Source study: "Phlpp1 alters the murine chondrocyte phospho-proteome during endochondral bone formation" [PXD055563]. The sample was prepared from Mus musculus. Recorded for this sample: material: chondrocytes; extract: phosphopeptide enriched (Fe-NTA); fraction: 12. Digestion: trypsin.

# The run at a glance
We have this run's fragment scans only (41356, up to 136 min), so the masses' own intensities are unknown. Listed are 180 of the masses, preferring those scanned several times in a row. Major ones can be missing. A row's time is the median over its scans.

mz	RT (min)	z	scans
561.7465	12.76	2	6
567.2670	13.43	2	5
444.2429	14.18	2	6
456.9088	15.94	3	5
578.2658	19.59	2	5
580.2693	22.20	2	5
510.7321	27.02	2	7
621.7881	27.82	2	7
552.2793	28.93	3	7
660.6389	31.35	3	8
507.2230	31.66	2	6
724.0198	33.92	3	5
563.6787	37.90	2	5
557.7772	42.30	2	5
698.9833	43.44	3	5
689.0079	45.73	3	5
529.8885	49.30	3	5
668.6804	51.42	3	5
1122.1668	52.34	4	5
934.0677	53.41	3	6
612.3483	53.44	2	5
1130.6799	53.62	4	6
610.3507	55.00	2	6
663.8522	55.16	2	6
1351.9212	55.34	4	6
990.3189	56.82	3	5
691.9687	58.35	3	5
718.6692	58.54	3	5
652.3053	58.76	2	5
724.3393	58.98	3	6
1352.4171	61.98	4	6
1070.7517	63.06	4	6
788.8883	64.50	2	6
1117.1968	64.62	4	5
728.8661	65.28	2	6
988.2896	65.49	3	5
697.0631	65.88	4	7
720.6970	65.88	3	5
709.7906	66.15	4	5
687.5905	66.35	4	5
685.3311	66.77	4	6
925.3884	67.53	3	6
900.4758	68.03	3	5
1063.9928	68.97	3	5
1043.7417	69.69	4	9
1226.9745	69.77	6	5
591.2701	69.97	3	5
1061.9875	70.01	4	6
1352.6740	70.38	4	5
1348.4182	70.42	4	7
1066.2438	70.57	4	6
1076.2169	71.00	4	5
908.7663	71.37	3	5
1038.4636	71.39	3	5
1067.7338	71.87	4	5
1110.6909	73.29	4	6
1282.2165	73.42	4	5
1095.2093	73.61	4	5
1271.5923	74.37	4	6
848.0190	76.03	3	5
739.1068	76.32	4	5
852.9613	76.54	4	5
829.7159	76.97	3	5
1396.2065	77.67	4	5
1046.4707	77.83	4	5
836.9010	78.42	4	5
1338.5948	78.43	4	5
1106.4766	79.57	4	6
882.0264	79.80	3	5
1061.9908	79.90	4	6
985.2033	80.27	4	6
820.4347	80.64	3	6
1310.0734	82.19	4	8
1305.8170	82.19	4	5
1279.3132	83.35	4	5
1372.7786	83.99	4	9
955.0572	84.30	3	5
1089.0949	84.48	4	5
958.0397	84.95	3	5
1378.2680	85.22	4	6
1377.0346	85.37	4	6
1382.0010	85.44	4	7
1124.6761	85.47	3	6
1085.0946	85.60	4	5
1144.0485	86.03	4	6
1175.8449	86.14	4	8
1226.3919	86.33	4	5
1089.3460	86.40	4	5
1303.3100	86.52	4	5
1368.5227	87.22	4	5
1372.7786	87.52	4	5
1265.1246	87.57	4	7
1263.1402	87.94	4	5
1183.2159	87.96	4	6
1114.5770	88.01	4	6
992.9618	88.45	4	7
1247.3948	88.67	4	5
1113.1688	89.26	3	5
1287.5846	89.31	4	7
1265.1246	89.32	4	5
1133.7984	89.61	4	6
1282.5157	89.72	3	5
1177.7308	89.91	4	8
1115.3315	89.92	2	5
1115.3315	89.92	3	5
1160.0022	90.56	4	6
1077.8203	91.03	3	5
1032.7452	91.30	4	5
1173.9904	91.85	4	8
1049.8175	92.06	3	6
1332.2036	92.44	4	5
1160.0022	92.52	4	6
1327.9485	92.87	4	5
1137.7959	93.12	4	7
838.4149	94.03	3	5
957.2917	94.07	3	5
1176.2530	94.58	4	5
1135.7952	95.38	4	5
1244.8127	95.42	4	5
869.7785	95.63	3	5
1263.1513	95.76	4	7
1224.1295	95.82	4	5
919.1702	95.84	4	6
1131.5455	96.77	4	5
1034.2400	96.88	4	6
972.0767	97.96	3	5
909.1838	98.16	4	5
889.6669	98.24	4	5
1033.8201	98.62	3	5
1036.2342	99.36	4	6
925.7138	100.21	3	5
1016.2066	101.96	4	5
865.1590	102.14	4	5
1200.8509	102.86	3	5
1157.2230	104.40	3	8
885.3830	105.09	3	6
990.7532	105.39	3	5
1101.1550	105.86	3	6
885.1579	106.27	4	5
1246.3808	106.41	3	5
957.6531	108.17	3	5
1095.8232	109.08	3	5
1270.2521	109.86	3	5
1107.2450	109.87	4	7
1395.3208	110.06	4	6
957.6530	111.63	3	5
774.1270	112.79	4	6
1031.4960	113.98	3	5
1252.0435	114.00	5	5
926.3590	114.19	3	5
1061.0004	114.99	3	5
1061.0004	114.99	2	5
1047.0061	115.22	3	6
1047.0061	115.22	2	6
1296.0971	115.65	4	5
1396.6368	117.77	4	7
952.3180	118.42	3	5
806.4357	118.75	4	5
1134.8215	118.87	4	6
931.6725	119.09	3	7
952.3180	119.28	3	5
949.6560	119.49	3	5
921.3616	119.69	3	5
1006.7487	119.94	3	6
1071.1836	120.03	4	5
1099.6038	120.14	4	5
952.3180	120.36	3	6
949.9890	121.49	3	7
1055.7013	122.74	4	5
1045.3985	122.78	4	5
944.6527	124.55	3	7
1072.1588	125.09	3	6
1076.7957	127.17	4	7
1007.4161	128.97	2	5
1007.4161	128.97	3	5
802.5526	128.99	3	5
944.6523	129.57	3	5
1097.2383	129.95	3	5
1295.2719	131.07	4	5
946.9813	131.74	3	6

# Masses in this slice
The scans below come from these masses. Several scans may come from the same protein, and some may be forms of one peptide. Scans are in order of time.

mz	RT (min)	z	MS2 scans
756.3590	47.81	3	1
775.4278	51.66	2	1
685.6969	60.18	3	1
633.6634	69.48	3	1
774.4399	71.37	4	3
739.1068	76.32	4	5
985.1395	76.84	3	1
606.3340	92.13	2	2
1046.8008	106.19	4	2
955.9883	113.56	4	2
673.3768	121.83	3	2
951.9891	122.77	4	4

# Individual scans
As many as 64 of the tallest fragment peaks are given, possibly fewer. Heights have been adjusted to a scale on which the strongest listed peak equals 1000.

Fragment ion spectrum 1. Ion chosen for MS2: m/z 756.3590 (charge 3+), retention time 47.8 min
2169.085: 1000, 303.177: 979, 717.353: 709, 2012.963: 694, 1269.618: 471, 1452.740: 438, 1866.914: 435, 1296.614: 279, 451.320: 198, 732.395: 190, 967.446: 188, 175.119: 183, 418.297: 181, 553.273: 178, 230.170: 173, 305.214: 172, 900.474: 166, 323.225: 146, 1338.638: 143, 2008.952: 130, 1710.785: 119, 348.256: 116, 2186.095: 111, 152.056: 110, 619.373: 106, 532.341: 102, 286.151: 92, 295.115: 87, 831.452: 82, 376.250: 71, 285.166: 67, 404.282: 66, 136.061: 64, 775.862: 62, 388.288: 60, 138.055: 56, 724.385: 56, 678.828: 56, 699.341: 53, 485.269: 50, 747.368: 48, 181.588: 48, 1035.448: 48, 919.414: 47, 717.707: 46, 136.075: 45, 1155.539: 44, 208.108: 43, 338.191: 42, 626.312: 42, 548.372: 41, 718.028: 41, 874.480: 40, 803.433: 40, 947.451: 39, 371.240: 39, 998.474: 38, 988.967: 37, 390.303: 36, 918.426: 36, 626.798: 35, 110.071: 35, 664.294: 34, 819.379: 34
Match: [TMTpro]-LNSPDS[Phospho]PPRSDPTTDQR
Probability correct: 0.99
Fragment ions: 175.119 [y1] | 285.166 [y2-H2O] | 286.151 [y2-NH3] | 303.177 [y2] | 305.214 [cleaved tag] | 390.303 [a1] | 418.297 [b1] | 532.341 [b2] | 553.273 [int PPRSD] | 619.373 [b3] | 626.312 [y11-H2O²⁺] | 626.798 [y11-NH3²⁺] | 699.341 [y6-H2O] | 717.353 [y6] | 775.862 [b11²⁺] | 819.379 [y15-H3PO4²⁺] | 831.452 [b5] | 900.474 [b6-H3PO4] | 919.414 [y8] | 1155.539 [y10-NH3] | 1269.618 [y11] | 1338.638 [y12-H3PO4] | 1452.740 [b11-H3PO4] | 1866.914 [b15-H3PO4]

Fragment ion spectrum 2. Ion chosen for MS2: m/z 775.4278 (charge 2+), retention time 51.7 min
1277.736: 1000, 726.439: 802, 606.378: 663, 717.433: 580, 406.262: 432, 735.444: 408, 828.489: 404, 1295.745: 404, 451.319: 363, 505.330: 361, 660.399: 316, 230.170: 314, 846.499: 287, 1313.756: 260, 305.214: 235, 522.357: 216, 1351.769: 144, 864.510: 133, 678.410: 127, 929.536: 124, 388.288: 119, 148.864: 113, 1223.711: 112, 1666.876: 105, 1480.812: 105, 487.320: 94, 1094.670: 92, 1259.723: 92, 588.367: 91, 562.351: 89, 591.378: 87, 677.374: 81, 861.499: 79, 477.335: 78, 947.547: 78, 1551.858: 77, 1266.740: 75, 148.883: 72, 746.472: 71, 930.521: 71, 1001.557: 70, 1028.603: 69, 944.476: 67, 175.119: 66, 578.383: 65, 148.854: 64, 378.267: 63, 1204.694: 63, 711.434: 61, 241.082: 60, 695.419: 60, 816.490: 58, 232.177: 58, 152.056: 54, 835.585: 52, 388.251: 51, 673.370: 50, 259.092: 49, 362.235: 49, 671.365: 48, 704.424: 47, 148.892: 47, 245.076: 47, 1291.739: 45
Match: [TMTpro]-TVTPASS[Phospho]AK[TMTpro]
Probability correct: 0.98
Fragment ions: 305.214 [cleaved tag] | 378.267 [a1] | 406.262 [b1] | 451.319 [y1] | 477.335 [a2] | 487.320 [b2-H2O] | 505.330 [b2] | 522.357 [y2] | 578.383 [a3] | 588.367 [b3-H2O] | 591.378 [y3-H3PO4] | 606.378 [b3] | 678.410 [y4-H3PO4] | 726.439 [prec-H3PO4²⁺] | 846.499 [y6-H3PO4] | 861.499 [b6] | 930.521 [b7-H3PO4] | 944.476 [y6] | 947.547 [y7-H3PO4] | 1001.557 [b8-H3PO4]

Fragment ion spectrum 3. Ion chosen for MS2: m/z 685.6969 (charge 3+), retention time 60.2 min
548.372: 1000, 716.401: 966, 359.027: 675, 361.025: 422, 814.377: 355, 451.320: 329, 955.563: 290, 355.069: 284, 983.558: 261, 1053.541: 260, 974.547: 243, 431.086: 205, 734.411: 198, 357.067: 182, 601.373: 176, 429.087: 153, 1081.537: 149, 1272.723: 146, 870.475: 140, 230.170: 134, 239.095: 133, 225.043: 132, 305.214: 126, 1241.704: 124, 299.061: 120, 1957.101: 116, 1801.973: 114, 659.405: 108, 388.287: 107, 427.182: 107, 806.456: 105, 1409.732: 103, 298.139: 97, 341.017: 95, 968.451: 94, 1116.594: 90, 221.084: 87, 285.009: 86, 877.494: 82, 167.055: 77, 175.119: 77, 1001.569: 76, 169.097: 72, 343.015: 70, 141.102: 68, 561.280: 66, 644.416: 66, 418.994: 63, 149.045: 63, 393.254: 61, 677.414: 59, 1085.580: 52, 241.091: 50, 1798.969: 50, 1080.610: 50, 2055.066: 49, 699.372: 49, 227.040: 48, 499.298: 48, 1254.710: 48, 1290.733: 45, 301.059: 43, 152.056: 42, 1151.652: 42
Match: [TMTpro]-RAS[Phospho]DPGLPAEEPK[TMTpro]
Probability correct: 0.99
Fragment ions: 141.102 [int PA-CO] | 169.097 [int PA] | 298.139 [int PAE] | 305.214 [cleaved tag] | 427.182 [int PAEE] | 451.320 [y1] | 548.372 [y2] | 601.373 [b3-H3PO4] | 659.405 [y3-H2O] | 677.414 [y3] | 716.401 [b4-H3PO4] | 806.456 [y4] | 814.377 [b4] | 870.475 [b6-H3PO4] | 877.494 [y5] | 968.451 [b6] | 974.547 [y6] | 983.558 [b7-H3PO4] | 1053.541 [a7] | 1080.610 [b8-H3PO4] | 1081.537 [b7] | 1151.652 [b9-H3PO4] | 1241.704 [y9] | 1409.732 [b11-H3PO4] | 2055.066 [prec]

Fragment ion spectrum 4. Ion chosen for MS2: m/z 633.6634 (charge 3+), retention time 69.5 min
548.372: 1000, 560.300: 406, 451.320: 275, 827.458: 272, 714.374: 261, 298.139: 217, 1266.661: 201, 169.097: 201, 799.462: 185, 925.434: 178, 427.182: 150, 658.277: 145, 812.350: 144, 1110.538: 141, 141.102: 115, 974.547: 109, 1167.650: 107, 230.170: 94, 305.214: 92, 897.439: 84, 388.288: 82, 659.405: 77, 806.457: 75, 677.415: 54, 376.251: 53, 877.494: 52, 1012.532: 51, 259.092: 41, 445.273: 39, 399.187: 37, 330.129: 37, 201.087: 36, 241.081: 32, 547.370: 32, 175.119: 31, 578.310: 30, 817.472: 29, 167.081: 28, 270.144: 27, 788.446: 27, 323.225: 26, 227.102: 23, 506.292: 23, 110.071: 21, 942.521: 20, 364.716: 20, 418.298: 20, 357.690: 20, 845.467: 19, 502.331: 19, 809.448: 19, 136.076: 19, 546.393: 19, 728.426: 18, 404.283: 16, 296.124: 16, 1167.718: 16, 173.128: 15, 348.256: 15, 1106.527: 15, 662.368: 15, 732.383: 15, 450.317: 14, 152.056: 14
Relative to scan 3, the neutral mass is about 156.10 Da lighter. Shared peaks include scan 3's y1, y2, y3, y4, y5 and y6. Shifted by that mass: scan 3's b4 to 658.277 (b3 here), b6 to 812.350 (b5 here), b7 to 925.434 (b6 here).
Match: [TMTpro]-AS[Phospho]DPGLPAEEPK[TMTpro]
Probability correct: 0.99
Fragment ions: 141.102 [int PA-CO] | 169.097 [int PA] | 201.087 [int AE] | 227.102 [int EP] | 241.081 [int EE-H2O] | 259.092 [int EE] | 298.139 [int PAE] | 305.214 [cleaved tag] | 330.129 [int AEE] | 348.256 [a1] | 376.251 [b1] | 427.182 [int PAEE] | 445.273 [b2-H3PO4] | 451.320 [y1] | 548.372 [y2] | 560.300 [b3-H3PO4] | 658.277 [b3] | 659.405 [y3-H2O] | 677.415 [y3] | 714.374 [b5-H3PO4] | 788.446 [y4-H2O] | 806.457 [y4] | 812.350 [b5] | 827.458 [b6-H3PO4] | 877.494 [y5] | 897.439 [a6] | 925.434 [b6] | 974.547 [y6]

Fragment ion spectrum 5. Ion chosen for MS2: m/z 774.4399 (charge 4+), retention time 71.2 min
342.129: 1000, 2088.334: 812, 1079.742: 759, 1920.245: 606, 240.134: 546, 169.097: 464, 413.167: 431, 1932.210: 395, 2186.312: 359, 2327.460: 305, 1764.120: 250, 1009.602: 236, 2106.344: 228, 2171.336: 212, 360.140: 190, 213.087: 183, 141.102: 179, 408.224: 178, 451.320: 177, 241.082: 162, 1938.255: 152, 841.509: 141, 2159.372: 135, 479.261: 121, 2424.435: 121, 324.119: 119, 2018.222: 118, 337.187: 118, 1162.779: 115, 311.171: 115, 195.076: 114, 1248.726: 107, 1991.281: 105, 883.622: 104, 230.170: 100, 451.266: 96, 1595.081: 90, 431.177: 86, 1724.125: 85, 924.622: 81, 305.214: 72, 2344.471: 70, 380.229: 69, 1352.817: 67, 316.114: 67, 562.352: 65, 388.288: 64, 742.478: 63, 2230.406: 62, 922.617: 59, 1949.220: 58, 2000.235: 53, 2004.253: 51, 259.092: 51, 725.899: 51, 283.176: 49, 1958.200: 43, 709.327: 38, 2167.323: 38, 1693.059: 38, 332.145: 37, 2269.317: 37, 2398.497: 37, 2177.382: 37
Match: [Acetyl]-SETAPAAPAAPAPVEK[TMTpro]T[Phospho]PVK[TMTpro]K[TMTpro]
Probability correct: 0.99
Fragment ions: 141.102 [int AP-CO] | 169.097 [int AP] | 240.134 [int APA] | 241.082 [b2-H2O] | 259.092 [b2] | 305.214 [cleaved tag] | 311.171 [int APAA] | 332.145 [a3] | 337.187 [int PAAP] | 342.129 [b3-H2O] | 360.140 [b3] | 408.224 [int PAAPA] | 413.167 [b4-H2O] | 431.177 [b4] | 451.320 [y1] | 479.261 [int PAAPAA] | 562.352 [int EK[TMTpro]] | 883.622 [y2] | 1079.742 [y4] | 1162.779 [y5-H3PO4] | 1595.081 [y6-H3PO4] | 1693.059 [y6] | 1724.125 [y7-H3PO4] | 1920.245 [y9-H3PO4] | 1991.281 [y10-H3PO4] | 2018.222 [y9] | 2088.334 [y11-H3PO4] | 2159.372 [y12-H3PO4] | 2186.312 [y11] | 2230.406 [y13-H3PO4] | 2327.460 [y14-H3PO4] | 2398.497 [y15-H3PO4]

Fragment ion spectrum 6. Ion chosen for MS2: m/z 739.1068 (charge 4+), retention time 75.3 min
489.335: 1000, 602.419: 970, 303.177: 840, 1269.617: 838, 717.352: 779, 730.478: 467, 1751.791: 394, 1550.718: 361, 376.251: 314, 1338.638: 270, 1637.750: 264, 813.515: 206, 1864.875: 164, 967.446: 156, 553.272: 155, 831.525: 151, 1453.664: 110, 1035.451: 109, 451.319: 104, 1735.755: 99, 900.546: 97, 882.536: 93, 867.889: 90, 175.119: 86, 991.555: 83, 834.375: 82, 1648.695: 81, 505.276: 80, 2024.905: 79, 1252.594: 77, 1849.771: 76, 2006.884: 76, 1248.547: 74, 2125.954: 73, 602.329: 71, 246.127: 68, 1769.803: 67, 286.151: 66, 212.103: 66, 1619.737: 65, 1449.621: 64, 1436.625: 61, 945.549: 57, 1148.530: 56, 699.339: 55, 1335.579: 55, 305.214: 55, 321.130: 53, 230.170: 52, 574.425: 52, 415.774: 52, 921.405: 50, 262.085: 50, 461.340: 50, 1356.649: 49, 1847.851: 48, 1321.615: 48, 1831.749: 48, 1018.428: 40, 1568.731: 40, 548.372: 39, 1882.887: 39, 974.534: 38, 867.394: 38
Relative to scan 1, the neutral mass is about 686.34 Da heavier. Shared peaks include that scan's y1, y2, y6 and y11.
Match: [TMTpro]-ALIQTC[Carbamidomethyl]LNSPDS[Phospho]PPRSDPTTDQR
Probability correct: 0.95
Fragment ions: 175.119 [y1] | 262.085 [int TC[Carbamidomethyl]] | 286.151 [y2-NH3] | 303.177 [y2] | 305.214 [cleaved tag] | 376.251 [b1] | 461.340 [a2] | 489.335 [b2] | 553.272 [int PPRSD] | 574.425 [a3] | 602.419 [b3] | 699.339 [y6-H2O] | 717.352 [y6] | 730.478 [b4] | 813.515 [b5-H2O] | 831.525 [b5] | 974.534 [b6-NH3] | 991.555 [b6] | 1252.594 [y11-NH3] | 1269.617 [y11] | 1338.638 [y12-H3PO4] | 1436.625 [y12] | 1453.664 [y13-H3PO4] | 1550.718 [y14-H3PO4] | 1637.750 [y15-H3PO4] | 1648.695 [y14] | 1751.791 [y16-H3PO4] | 1831.749 [y16-H2O] | 1849.771 [y16] | 1864.875 [y17-H3PO4] | 2024.905 [y18-H3PO4] | 2125.954 [y19-H3PO4]

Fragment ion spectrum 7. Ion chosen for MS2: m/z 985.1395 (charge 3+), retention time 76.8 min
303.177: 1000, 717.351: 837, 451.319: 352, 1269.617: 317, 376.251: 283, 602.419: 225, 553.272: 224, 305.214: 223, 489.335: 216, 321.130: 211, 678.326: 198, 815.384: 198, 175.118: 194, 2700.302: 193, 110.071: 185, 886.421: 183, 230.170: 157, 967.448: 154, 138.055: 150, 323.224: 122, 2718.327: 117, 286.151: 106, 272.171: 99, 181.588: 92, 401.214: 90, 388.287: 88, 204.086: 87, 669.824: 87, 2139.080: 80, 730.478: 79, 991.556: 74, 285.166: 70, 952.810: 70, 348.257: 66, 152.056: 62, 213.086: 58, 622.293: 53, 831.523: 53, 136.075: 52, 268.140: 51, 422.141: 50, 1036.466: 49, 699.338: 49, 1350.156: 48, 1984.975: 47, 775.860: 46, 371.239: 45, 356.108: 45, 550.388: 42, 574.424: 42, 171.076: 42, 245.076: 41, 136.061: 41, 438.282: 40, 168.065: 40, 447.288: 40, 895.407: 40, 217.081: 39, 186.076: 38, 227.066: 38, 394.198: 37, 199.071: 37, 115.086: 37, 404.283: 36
Same neutral mass as scan 6, at another charge, but 2 min later. The peaks in common include that scan's b3, b4, b5, b6, y1, y2, y6 and y11.
Match: [TMTpro]-ALIQTC[Carbamidomethyl]LNSPDS[Phospho]PPRSDPTTDQR
Probability correct: 0.95
Fragment ions: 175.118 [y1] | 199.071 [int TD-H2O] | 213.086 [int PD] | 217.081 [int TD] | 285.166 [y2-H2O] | 286.151 [y2-NH3] | 303.177 [y2] | 305.214 [cleaved tag] | 348.257 [a1] | 376.251 [b1] | 489.335 [b2] | 553.272 [int PPRSD] | 574.424 [a3] | 602.419 [b3] | 669.824 [y12-H3PO4²⁺] | 699.338 [y6-H2O] | 717.351 [y6] | 730.478 [b4] | 775.860 [y14-H3PO4²⁺] | 831.523 [b5] | 991.556 [b6] | 1269.617 [y11] | 2139.080 [b17-H3PO4]

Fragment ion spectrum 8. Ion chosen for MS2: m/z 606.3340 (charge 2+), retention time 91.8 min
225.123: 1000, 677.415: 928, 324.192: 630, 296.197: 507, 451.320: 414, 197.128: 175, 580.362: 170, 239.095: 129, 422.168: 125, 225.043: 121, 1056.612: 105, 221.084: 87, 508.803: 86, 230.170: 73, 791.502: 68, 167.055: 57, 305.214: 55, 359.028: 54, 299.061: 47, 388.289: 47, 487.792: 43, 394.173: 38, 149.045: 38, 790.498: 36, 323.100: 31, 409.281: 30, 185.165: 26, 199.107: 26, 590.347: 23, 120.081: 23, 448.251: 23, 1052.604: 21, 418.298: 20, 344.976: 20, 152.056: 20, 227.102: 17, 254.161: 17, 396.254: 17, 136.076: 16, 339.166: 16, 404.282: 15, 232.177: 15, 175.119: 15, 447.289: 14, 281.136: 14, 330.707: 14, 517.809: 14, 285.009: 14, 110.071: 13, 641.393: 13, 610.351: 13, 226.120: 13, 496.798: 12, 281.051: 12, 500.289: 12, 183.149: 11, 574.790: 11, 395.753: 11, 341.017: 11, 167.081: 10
Match: [Acetyl]-S[Phospho]LVIPEK[TMTpro]
Probability correct: 0.99
Fragment ions: 199.107 [int PE-CO] | 225.123 [b2-H3PO4] | 227.102 [int PE] | 305.214 [cleaved tag] | 323.100 [b2] | 324.192 [b3-H3PO4] | 394.173 [a3] | 395.753 [y4²⁺] | 422.168 [b3] | 451.320 [y1] | 580.362 [y2] | 677.415 [y3] | 790.498 [y4]

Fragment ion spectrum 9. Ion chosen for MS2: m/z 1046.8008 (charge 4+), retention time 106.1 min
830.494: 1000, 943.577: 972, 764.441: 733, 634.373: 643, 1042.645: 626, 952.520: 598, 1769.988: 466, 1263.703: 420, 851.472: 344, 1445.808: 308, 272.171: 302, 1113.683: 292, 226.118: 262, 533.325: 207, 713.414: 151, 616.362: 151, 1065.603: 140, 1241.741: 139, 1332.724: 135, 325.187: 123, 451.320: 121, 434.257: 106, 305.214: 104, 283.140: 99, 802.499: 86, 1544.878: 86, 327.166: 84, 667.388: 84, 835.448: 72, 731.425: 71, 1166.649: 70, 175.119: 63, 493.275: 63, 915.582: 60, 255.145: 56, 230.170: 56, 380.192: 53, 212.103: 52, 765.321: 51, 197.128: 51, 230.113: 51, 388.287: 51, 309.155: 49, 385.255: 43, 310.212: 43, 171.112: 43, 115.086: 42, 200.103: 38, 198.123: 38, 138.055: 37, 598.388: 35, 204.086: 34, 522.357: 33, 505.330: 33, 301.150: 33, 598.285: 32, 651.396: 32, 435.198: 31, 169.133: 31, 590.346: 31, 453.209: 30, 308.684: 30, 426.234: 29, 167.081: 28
Match: [TMTpro]-EVTPVLVAQTQSSGPQTSTTPQVLS[Phospho]PTITSPPNALPR
Probability correct: 0.99
Fragment ions: 169.133 [int PV-CO] | 171.112 [int VA] | 175.119 [y1] | 197.128 [int PV] | 198.123 [int PQ-CO] | 200.103 [int AQ] | 212.103 [int PN] | 226.118 [int PQ] | 230.113 [int QT] | 255.145 [y2-NH3] | 272.171 [y2] | 283.140 [int GPQ] | 301.150 [int AQT] | 305.214 [cleaved tag] | 309.155 [int PPN] | 310.212 [int PVL] | 325.187 [int PQV] | 327.166 [int PQT] | 380.192 [int PPNA] | 385.255 [y3] | 426.234 [int TPQV] | 434.257 [b1] | 493.275 [int PPNAL] | 505.330 [a2] | 533.325 [b2] | 616.362 [b3-H2O] | 634.373 [b3] | 667.388 [y6] | 713.414 [b4-H2O] | 731.425 [b4] | 764.441 [y7] | 802.499 [a5] | 830.494 [b5] | 851.472 [y8] | 915.582 [a6] | 943.577 [b6] | 952.520 [y9] | 1042.645 [b7] | 1065.603 [y10] | 1113.683 [b8] | 1166.649 [y11] | 1241.741 [b9] | 1263.703 [y12] | 1332.724 [y13-H3PO4] | 1445.808 [y14-H3PO4] | 1544.878 [y15-H3PO4] | 1769.988 [y17-H3PO4]

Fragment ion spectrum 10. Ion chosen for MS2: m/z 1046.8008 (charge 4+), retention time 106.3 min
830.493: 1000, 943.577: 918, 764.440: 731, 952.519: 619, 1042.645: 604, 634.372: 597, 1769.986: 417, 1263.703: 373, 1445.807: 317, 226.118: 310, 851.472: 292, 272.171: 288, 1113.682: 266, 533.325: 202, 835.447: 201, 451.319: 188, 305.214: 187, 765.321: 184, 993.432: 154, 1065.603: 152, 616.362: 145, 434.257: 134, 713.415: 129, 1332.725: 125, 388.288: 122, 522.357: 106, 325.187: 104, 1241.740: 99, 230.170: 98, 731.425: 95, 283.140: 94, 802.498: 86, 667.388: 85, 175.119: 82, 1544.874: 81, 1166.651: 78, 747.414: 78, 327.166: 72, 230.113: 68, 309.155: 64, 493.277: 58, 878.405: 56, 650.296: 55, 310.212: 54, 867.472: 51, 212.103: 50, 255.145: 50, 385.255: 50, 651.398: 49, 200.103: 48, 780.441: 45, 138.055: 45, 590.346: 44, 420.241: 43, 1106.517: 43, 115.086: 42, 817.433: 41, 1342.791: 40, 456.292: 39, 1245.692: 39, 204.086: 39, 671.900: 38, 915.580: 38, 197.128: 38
Same precursor as scan 9 and at about the same time. Recurring here: that scan's y3, y6, y7, y8, y9, y10, y11 and y12.
Match: [TMTpro]-EVTPVLVAQTQSSGPQTSTTPQVLS[Phospho]PTITSPPNALPR
Probability correct: 0.99
Fragment ions: 175.119 [y1] | 197.128 [int PV] | 200.103 [int AQ] | 212.103 [int PN] | 226.118 [int PQ] | 230.113 [int QT] | 255.145 [y2-NH3] | 272.171 [y2] | 283.140 [int GPQ] | 305.214 [cleaved tag] | 309.155 [int PPN] | 310.212 [int PVL] | 325.187 [int PQV] | 327.166 [int PQT] | 385.255 [y3] | 434.257 [b1] | 456.292 [y4] | 493.277 [int PPNAL] | 533.325 [b2] | 616.362 [b3-H2O] | 634.372 [b3] | 667.388 [y6] | 713.415 [b4-H2O] | 731.425 [b4] | 747.414 [y7-NH3] | 764.440 [y7] | 802.498 [a5] | 830.493 [b5] | 851.472 [y8] | 915.580 [a6] | 943.577 [b6] | 952.519 [y9] | 1042.645 [b7] | 1065.603 [y10] | 1113.682 [b8] | 1166.651 [y11] | 1241.740 [b9] | 1245.692 [y12-H2O] | 1263.703 [y12] | 1332.725 [y13-H3PO4] | 1342.791 [b10] | 1445.807 [y14-H3PO4] | 1544.874 [y15-H3PO4] | 1769.986 [y17-H3PO4]

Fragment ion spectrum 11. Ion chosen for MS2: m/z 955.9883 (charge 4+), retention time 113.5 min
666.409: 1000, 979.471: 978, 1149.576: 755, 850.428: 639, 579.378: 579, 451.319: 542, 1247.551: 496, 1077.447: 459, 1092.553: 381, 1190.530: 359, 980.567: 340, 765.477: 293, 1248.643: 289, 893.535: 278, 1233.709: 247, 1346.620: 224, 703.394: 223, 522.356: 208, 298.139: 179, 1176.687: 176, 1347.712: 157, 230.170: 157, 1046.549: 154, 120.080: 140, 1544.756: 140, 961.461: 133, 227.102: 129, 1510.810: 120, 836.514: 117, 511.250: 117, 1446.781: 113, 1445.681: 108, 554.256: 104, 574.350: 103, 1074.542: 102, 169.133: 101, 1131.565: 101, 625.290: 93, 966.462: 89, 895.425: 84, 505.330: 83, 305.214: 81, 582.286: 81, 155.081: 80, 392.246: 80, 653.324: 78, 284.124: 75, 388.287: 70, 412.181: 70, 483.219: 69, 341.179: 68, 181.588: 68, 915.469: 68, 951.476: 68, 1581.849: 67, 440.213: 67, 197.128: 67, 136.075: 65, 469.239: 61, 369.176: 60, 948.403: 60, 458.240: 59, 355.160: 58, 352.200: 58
Match: [TMTpro]-SLS[Phospho]EM[Oxidation]ELGVVVGGPEAAAAAAGGYGPVSGAVSGAK[TMTpro]
Probability correct: 0.99
Fragment ions: 136.075 [immonium Y] | 155.081 [int GP] | 169.133 [int PV-CO] | 197.128 [int PV] | 227.102 [int PE] | 284.124 [int GPE] | 298.139 [int PEA] | 305.214 [cleaved tag] | 341.179 [int GPVS] | 355.160 [int GPEA] | 369.176 [int PEAA] | 392.246 [b1] | 440.213 [int PEAAA] | 451.319 [y1] | 505.330 [b2] | 511.250 [int PEAAAA] | 522.356 [y2] | 574.350 [b3-H3PO4] | 579.378 [y3] | 666.409 [y4] | 703.394 [b4-H3PO4] | 765.477 [y5] | 836.514 [y6] | 850.428 [b5-H3PO4] | 893.535 [y7] | 948.403 [b5] | 951.476 [prec-H2O⁴⁺] | 979.471 [b6-H3PO4] | 980.567 [y8] | 1077.447 [b6] | 1092.553 [b7-H3PO4] | 1149.576 [b8-H3PO4] | 1176.687 [y10] | 1190.530 [b7] | 1233.709 [y11] | 1247.551 [b8] | 1248.643 [b9-H3PO4] | 1346.620 [b9] | 1347.712 [b10-H3PO4] | 1445.681 [b10] | 1446.781 [b11-H3PO4] | 1510.810 [y14] | 1544.756 [b11] | 1581.849 [y15]

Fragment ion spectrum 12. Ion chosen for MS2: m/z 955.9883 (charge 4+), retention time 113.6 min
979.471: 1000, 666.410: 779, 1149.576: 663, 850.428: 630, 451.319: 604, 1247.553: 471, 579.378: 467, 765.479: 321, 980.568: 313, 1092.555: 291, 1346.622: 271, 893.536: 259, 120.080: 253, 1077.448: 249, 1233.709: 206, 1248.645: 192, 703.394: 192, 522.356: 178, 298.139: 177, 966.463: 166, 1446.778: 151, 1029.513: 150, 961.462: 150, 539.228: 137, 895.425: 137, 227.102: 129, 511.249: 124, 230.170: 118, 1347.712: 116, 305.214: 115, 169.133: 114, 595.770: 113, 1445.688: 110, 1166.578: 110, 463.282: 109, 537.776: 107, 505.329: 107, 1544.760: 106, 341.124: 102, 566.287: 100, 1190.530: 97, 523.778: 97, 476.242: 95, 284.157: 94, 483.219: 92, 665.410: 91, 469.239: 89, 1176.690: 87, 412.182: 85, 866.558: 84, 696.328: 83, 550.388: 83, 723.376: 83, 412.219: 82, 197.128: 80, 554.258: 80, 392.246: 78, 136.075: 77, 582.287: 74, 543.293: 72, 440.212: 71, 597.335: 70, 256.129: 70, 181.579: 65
The same precursor as scan 11 and at about the same time. The peaks in common include that scan's y2, y3, y4, y5, y7, y8, y10 and y11.
Match: [TMTpro]-SLS[Phospho]EM[Oxidation]ELGVVVGGPEAAAAAAGGYGPVSGAVSGAK[TMTpro]
Probability correct: 0.99
Fragment ions: 136.075 [immonium Y] | 169.133 [int PV-CO] | 197.128 [int PV] | 227.102 [int PE] | 284.157 [int PVS] | 298.139 [int PEA] | 305.214 [cleaved tag] | 392.246 [b1] | 412.219 [int PVSGA] | 440.212 [int PEAAA] | 451.319 [y1] | 505.329 [b2] | 511.249 [int PEAAAA] | 522.356 [y2] | 579.378 [y3] | 666.410 [y4] | 703.394 [b4-H3PO4] | 765.479 [y5] | 850.428 [b5-H3PO4] | 893.536 [y7] | 979.471 [b6-H3PO4] | 980.568 [y8] | 1077.448 [b6] | 1092.555 [b7-H3PO4] | 1149.576 [b8-H3PO4] | 1176.690 [y10] | 1190.530 [b7] | 1233.709 [y11] | 1247.553 [b8] | 1248.645 [b9-H3PO4] | 1346.622 [b9] | 1347.712 [b10-H3PO4] | 1445.688 [b10] | 1446.778 [b11-H3PO4] | 1544.760 [b11]

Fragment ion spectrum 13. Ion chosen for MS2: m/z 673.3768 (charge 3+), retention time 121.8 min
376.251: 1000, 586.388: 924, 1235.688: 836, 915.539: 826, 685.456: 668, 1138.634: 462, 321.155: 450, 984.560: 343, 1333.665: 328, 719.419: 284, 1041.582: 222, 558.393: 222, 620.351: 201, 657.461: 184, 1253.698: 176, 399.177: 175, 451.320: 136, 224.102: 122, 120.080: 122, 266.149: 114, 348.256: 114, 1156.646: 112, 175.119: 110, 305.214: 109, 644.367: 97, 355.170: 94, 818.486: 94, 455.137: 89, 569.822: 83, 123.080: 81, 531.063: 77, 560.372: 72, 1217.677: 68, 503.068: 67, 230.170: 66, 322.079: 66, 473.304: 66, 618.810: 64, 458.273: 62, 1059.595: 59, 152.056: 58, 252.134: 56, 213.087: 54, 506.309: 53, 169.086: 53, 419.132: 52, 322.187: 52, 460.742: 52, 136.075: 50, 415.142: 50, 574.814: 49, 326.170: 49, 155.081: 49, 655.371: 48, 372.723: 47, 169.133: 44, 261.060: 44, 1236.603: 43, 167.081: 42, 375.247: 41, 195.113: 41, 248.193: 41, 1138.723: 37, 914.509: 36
Match: [TMTpro]-APLVPPGS[Phospho]PVVNALFR
Probability correct: 0.99
Fragment ions: 120.080 [immonium F] | 155.081 [int PG] | 175.119 [y1] | 195.113 [int PP] | 252.134 [int PPG] | 305.214 [cleaved tag] | 322.079 [int PGS[Phospho]] | 322.187 [y2] | 348.256 [a1] | 376.251 [b1] | 419.132 [int PPGS[Phospho]] | 458.273 [y8²⁺] | 473.304 [b2] | 506.309 [y4] | 558.393 [a3] | 569.822 [y11-H3PO4²⁺] | 586.388 [b3] | 618.810 [y11²⁺] | 620.351 [y5] | 657.461 [a4] | 685.456 [b4] | 719.419 [y6] | 818.486 [y7] | 915.539 [y8] | 984.560 [y9-H3PO4] | 1041.582 [y10-H3PO4] | 1138.634 [y11-H3PO4] | 1235.688 [y12-H3PO4] | 1236.603 [y11] | 1333.665 [y12]

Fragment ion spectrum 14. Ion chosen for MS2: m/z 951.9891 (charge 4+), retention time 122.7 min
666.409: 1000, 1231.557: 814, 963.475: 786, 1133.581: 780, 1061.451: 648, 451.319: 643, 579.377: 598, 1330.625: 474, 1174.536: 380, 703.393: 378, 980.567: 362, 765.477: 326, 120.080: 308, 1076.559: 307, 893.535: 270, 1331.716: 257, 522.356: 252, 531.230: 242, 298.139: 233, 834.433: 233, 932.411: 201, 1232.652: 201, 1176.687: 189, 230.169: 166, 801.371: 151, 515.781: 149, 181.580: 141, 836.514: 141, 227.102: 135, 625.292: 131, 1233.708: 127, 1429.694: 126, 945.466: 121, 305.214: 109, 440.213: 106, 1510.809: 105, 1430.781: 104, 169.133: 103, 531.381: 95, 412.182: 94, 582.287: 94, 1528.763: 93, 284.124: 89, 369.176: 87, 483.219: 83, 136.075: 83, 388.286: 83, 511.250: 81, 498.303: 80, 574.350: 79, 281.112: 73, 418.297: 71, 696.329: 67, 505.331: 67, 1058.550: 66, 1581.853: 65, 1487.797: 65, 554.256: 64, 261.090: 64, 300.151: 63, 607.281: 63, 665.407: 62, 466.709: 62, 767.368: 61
Relative to scan 11, the neutral mass is about 16.00 Da lighter. The peaks in common include scan 11's y5, y6, y7, y8, y10, y11, y14 and y15. Shifted by that mass: scan 11's b5 to 932.411, b6 to 1061.451, b7 to 1174.536, b8 to 1231.557, b9 to 1330.625.
Match: [TMTpro]-SLS[Phospho]EMELGVVVGGPEAAAAAAGGYGPVSGAVSGAK[TMTpro]
Probability correct: 0.90
Fragment ions: 136.075 [immonium Y] | 227.102 [int PE] | 261.090 [int EM] | 284.124 [int GPE] | 298.139 [int PEA] | 305.214 [cleaved tag] | 369.176 [int PEAA] | 440.213 [int PEAAA] | 451.319 [y1] | 505.331 [b2] | 511.250 [int PEAAAA] | 522.356 [y2] | 574.350 [b3-H3PO4] | 579.377 [y3] | 666.409 [y4] | 703.393 [b4-H3PO4] | 765.477 [y5] | 801.371 [b4] | 834.433 [b5-H3PO4] | 836.514 [y6] | 893.535 [y7] | 932.411 [b5] | 963.475 [b6-H3PO4] | 980.567 [y8] | 1061.451 [b6] | 1076.559 [b7-H3PO4] | 1133.581 [b8-H3PO4] | 1174.536 [b7] | 1176.687 [y10] | 1231.557 [b8] | 1232.652 [b9-H3PO4] | 1233.708 [y11] | 1330.625 [b9] | 1331.716 [b10-H3PO4] | 1429.694 [b10] | 1430.781 [b11-H3PO4] | 1487.797 [b12-H3PO4] | 1510.809 [y14] | 1528.763 [b11] | 1581.853 [y15]

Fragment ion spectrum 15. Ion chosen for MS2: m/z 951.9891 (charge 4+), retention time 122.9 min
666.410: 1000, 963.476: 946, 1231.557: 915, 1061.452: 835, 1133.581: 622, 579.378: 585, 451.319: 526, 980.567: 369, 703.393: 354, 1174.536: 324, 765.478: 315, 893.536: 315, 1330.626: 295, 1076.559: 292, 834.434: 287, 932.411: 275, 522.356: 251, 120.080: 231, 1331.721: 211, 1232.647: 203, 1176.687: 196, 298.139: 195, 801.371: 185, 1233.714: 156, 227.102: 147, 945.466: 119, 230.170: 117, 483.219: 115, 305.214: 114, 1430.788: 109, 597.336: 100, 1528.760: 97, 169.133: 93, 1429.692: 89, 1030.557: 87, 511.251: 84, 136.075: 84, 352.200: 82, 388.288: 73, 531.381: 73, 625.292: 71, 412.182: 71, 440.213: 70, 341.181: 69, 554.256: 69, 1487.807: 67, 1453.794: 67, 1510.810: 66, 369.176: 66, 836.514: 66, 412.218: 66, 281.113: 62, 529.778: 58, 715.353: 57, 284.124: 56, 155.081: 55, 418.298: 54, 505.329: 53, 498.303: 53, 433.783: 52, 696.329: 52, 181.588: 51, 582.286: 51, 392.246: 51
Same precursor as scan 14 and at about the same time. The peaks in common include scan 14's y4, y5, y6, y7, y8, y10, y11 and y14.
Match: [TMTpro]-SLS[Phospho]EMELGVVVGGPEAAAAAAGGYGPVSGAVSGAK[TMTpro]
Probability correct: 0.99
Fragment ions: 136.075 [immonium Y] | 155.081 [int GP] | 227.102 [int PE] | 284.124 [int GPE] | 298.139 [int PEA] | 305.214 [cleaved tag] | 341.181 [int GPVS] | 369.176 [int PEAA] | 392.246 [b1] | 412.218 [int PVSGA] | 440.213 [int PEAAA] | 451.319 [y1] | 505.329 [b2] | 511.251 [int PEAAAA] | 522.356 [y2] | 579.378 [y3] | 666.410 [y4] | 703.393 [b4-H3PO4] | 765.478 [y5] | 801.371 [b4] | 834.434 [b5-H3PO4] | 836.514 [y6] | 893.536 [y7] | 932.411 [b5] | 963.476 [b6-H3PO4] | 980.567 [y8] | 1061.452 [b6] | 1076.559 [b7-H3PO4] | 1133.581 [b8-H3PO4] | 1174.536 [b7] | 1176.687 [y10] | 1231.557 [b8] | 1232.647 [b9-H3PO4] | 1233.714 [y11] | 1330.626 [b9] | 1331.721 [b10-H3PO4] | 1429.692 [b10] | 1430.788 [b11-H3PO4] | 1453.794 [y13] | 1487.807 [b12-H3PO4] | 1510.810 [y14] | 1528.760 [b11]

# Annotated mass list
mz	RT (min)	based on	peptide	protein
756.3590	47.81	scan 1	[TMTpro]-LNSPDS[Phospho]PPRSDPTTDQR	Srf
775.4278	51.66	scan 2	[TMTpro]-TVTPASS[Phospho]AK[TMTpro]	Dpysl2
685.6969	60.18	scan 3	[TMTpro]-RAS[Phospho]DPGLPAEEPK[TMTpro]	Cad
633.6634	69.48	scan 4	[TMTpro]-AS[Phospho]DPGLPAEEPK[TMTpro]	Cad
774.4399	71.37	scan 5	[Acetyl]-SETAPAAPAAPAPVEK[TMTpro]T[Phospho]PVK[TMTpro]K[TMTpro]	H1-3
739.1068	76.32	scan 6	[TMTpro]-ALIQTC[Carbamidomethyl]LNSPDS[Phospho]PPRSDPTTDQR	Srf
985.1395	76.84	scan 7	[TMTpro]-ALIQTC[Carbamidomethyl]LNSPDS[Phospho]PPRSDPTTDQR	Srf
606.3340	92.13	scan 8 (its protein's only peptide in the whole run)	[Acetyl]-S[Phospho]LVIPEK[TMTpro]	Rps18 (rests on one peptide)
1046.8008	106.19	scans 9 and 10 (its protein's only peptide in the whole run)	[TMTpro]-EVTPVLVAQTQSSGPQTSTTPQVLS[Phospho]PTITSPPNALPR	Cdc27 (rests on one peptide)
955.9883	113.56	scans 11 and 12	[TMTpro]-SLS[Phospho]EM[Oxidation]ELGVVVGGPEAAAAAAGGYGPVSGAVSGAK[TMTpro]	Srf
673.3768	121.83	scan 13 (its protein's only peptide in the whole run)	[TMTpro]-APLVPPGS[Phospho]PVVNALFR	Isyna1 (rests on one peptide)
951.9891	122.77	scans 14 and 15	[TMTpro]-SLS[Phospho]EMELGVVVGGPEAAAAAAGGYGPVSGAVSGAK[TMTpro]	Srf

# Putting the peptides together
- Scans 1, 6, 7, 11, 12, 14 and 15: 3 peptides of Serum response factor (Srf, Q9JM73). These scans cover residues 97-131 and 209-231 of its 504 residues.
- Scans 3 and 4: 2 peptides of Multifunctional protein CAD (Cad, B2RQC6). These scans cover residues 1857-1869 of its 2225 residues.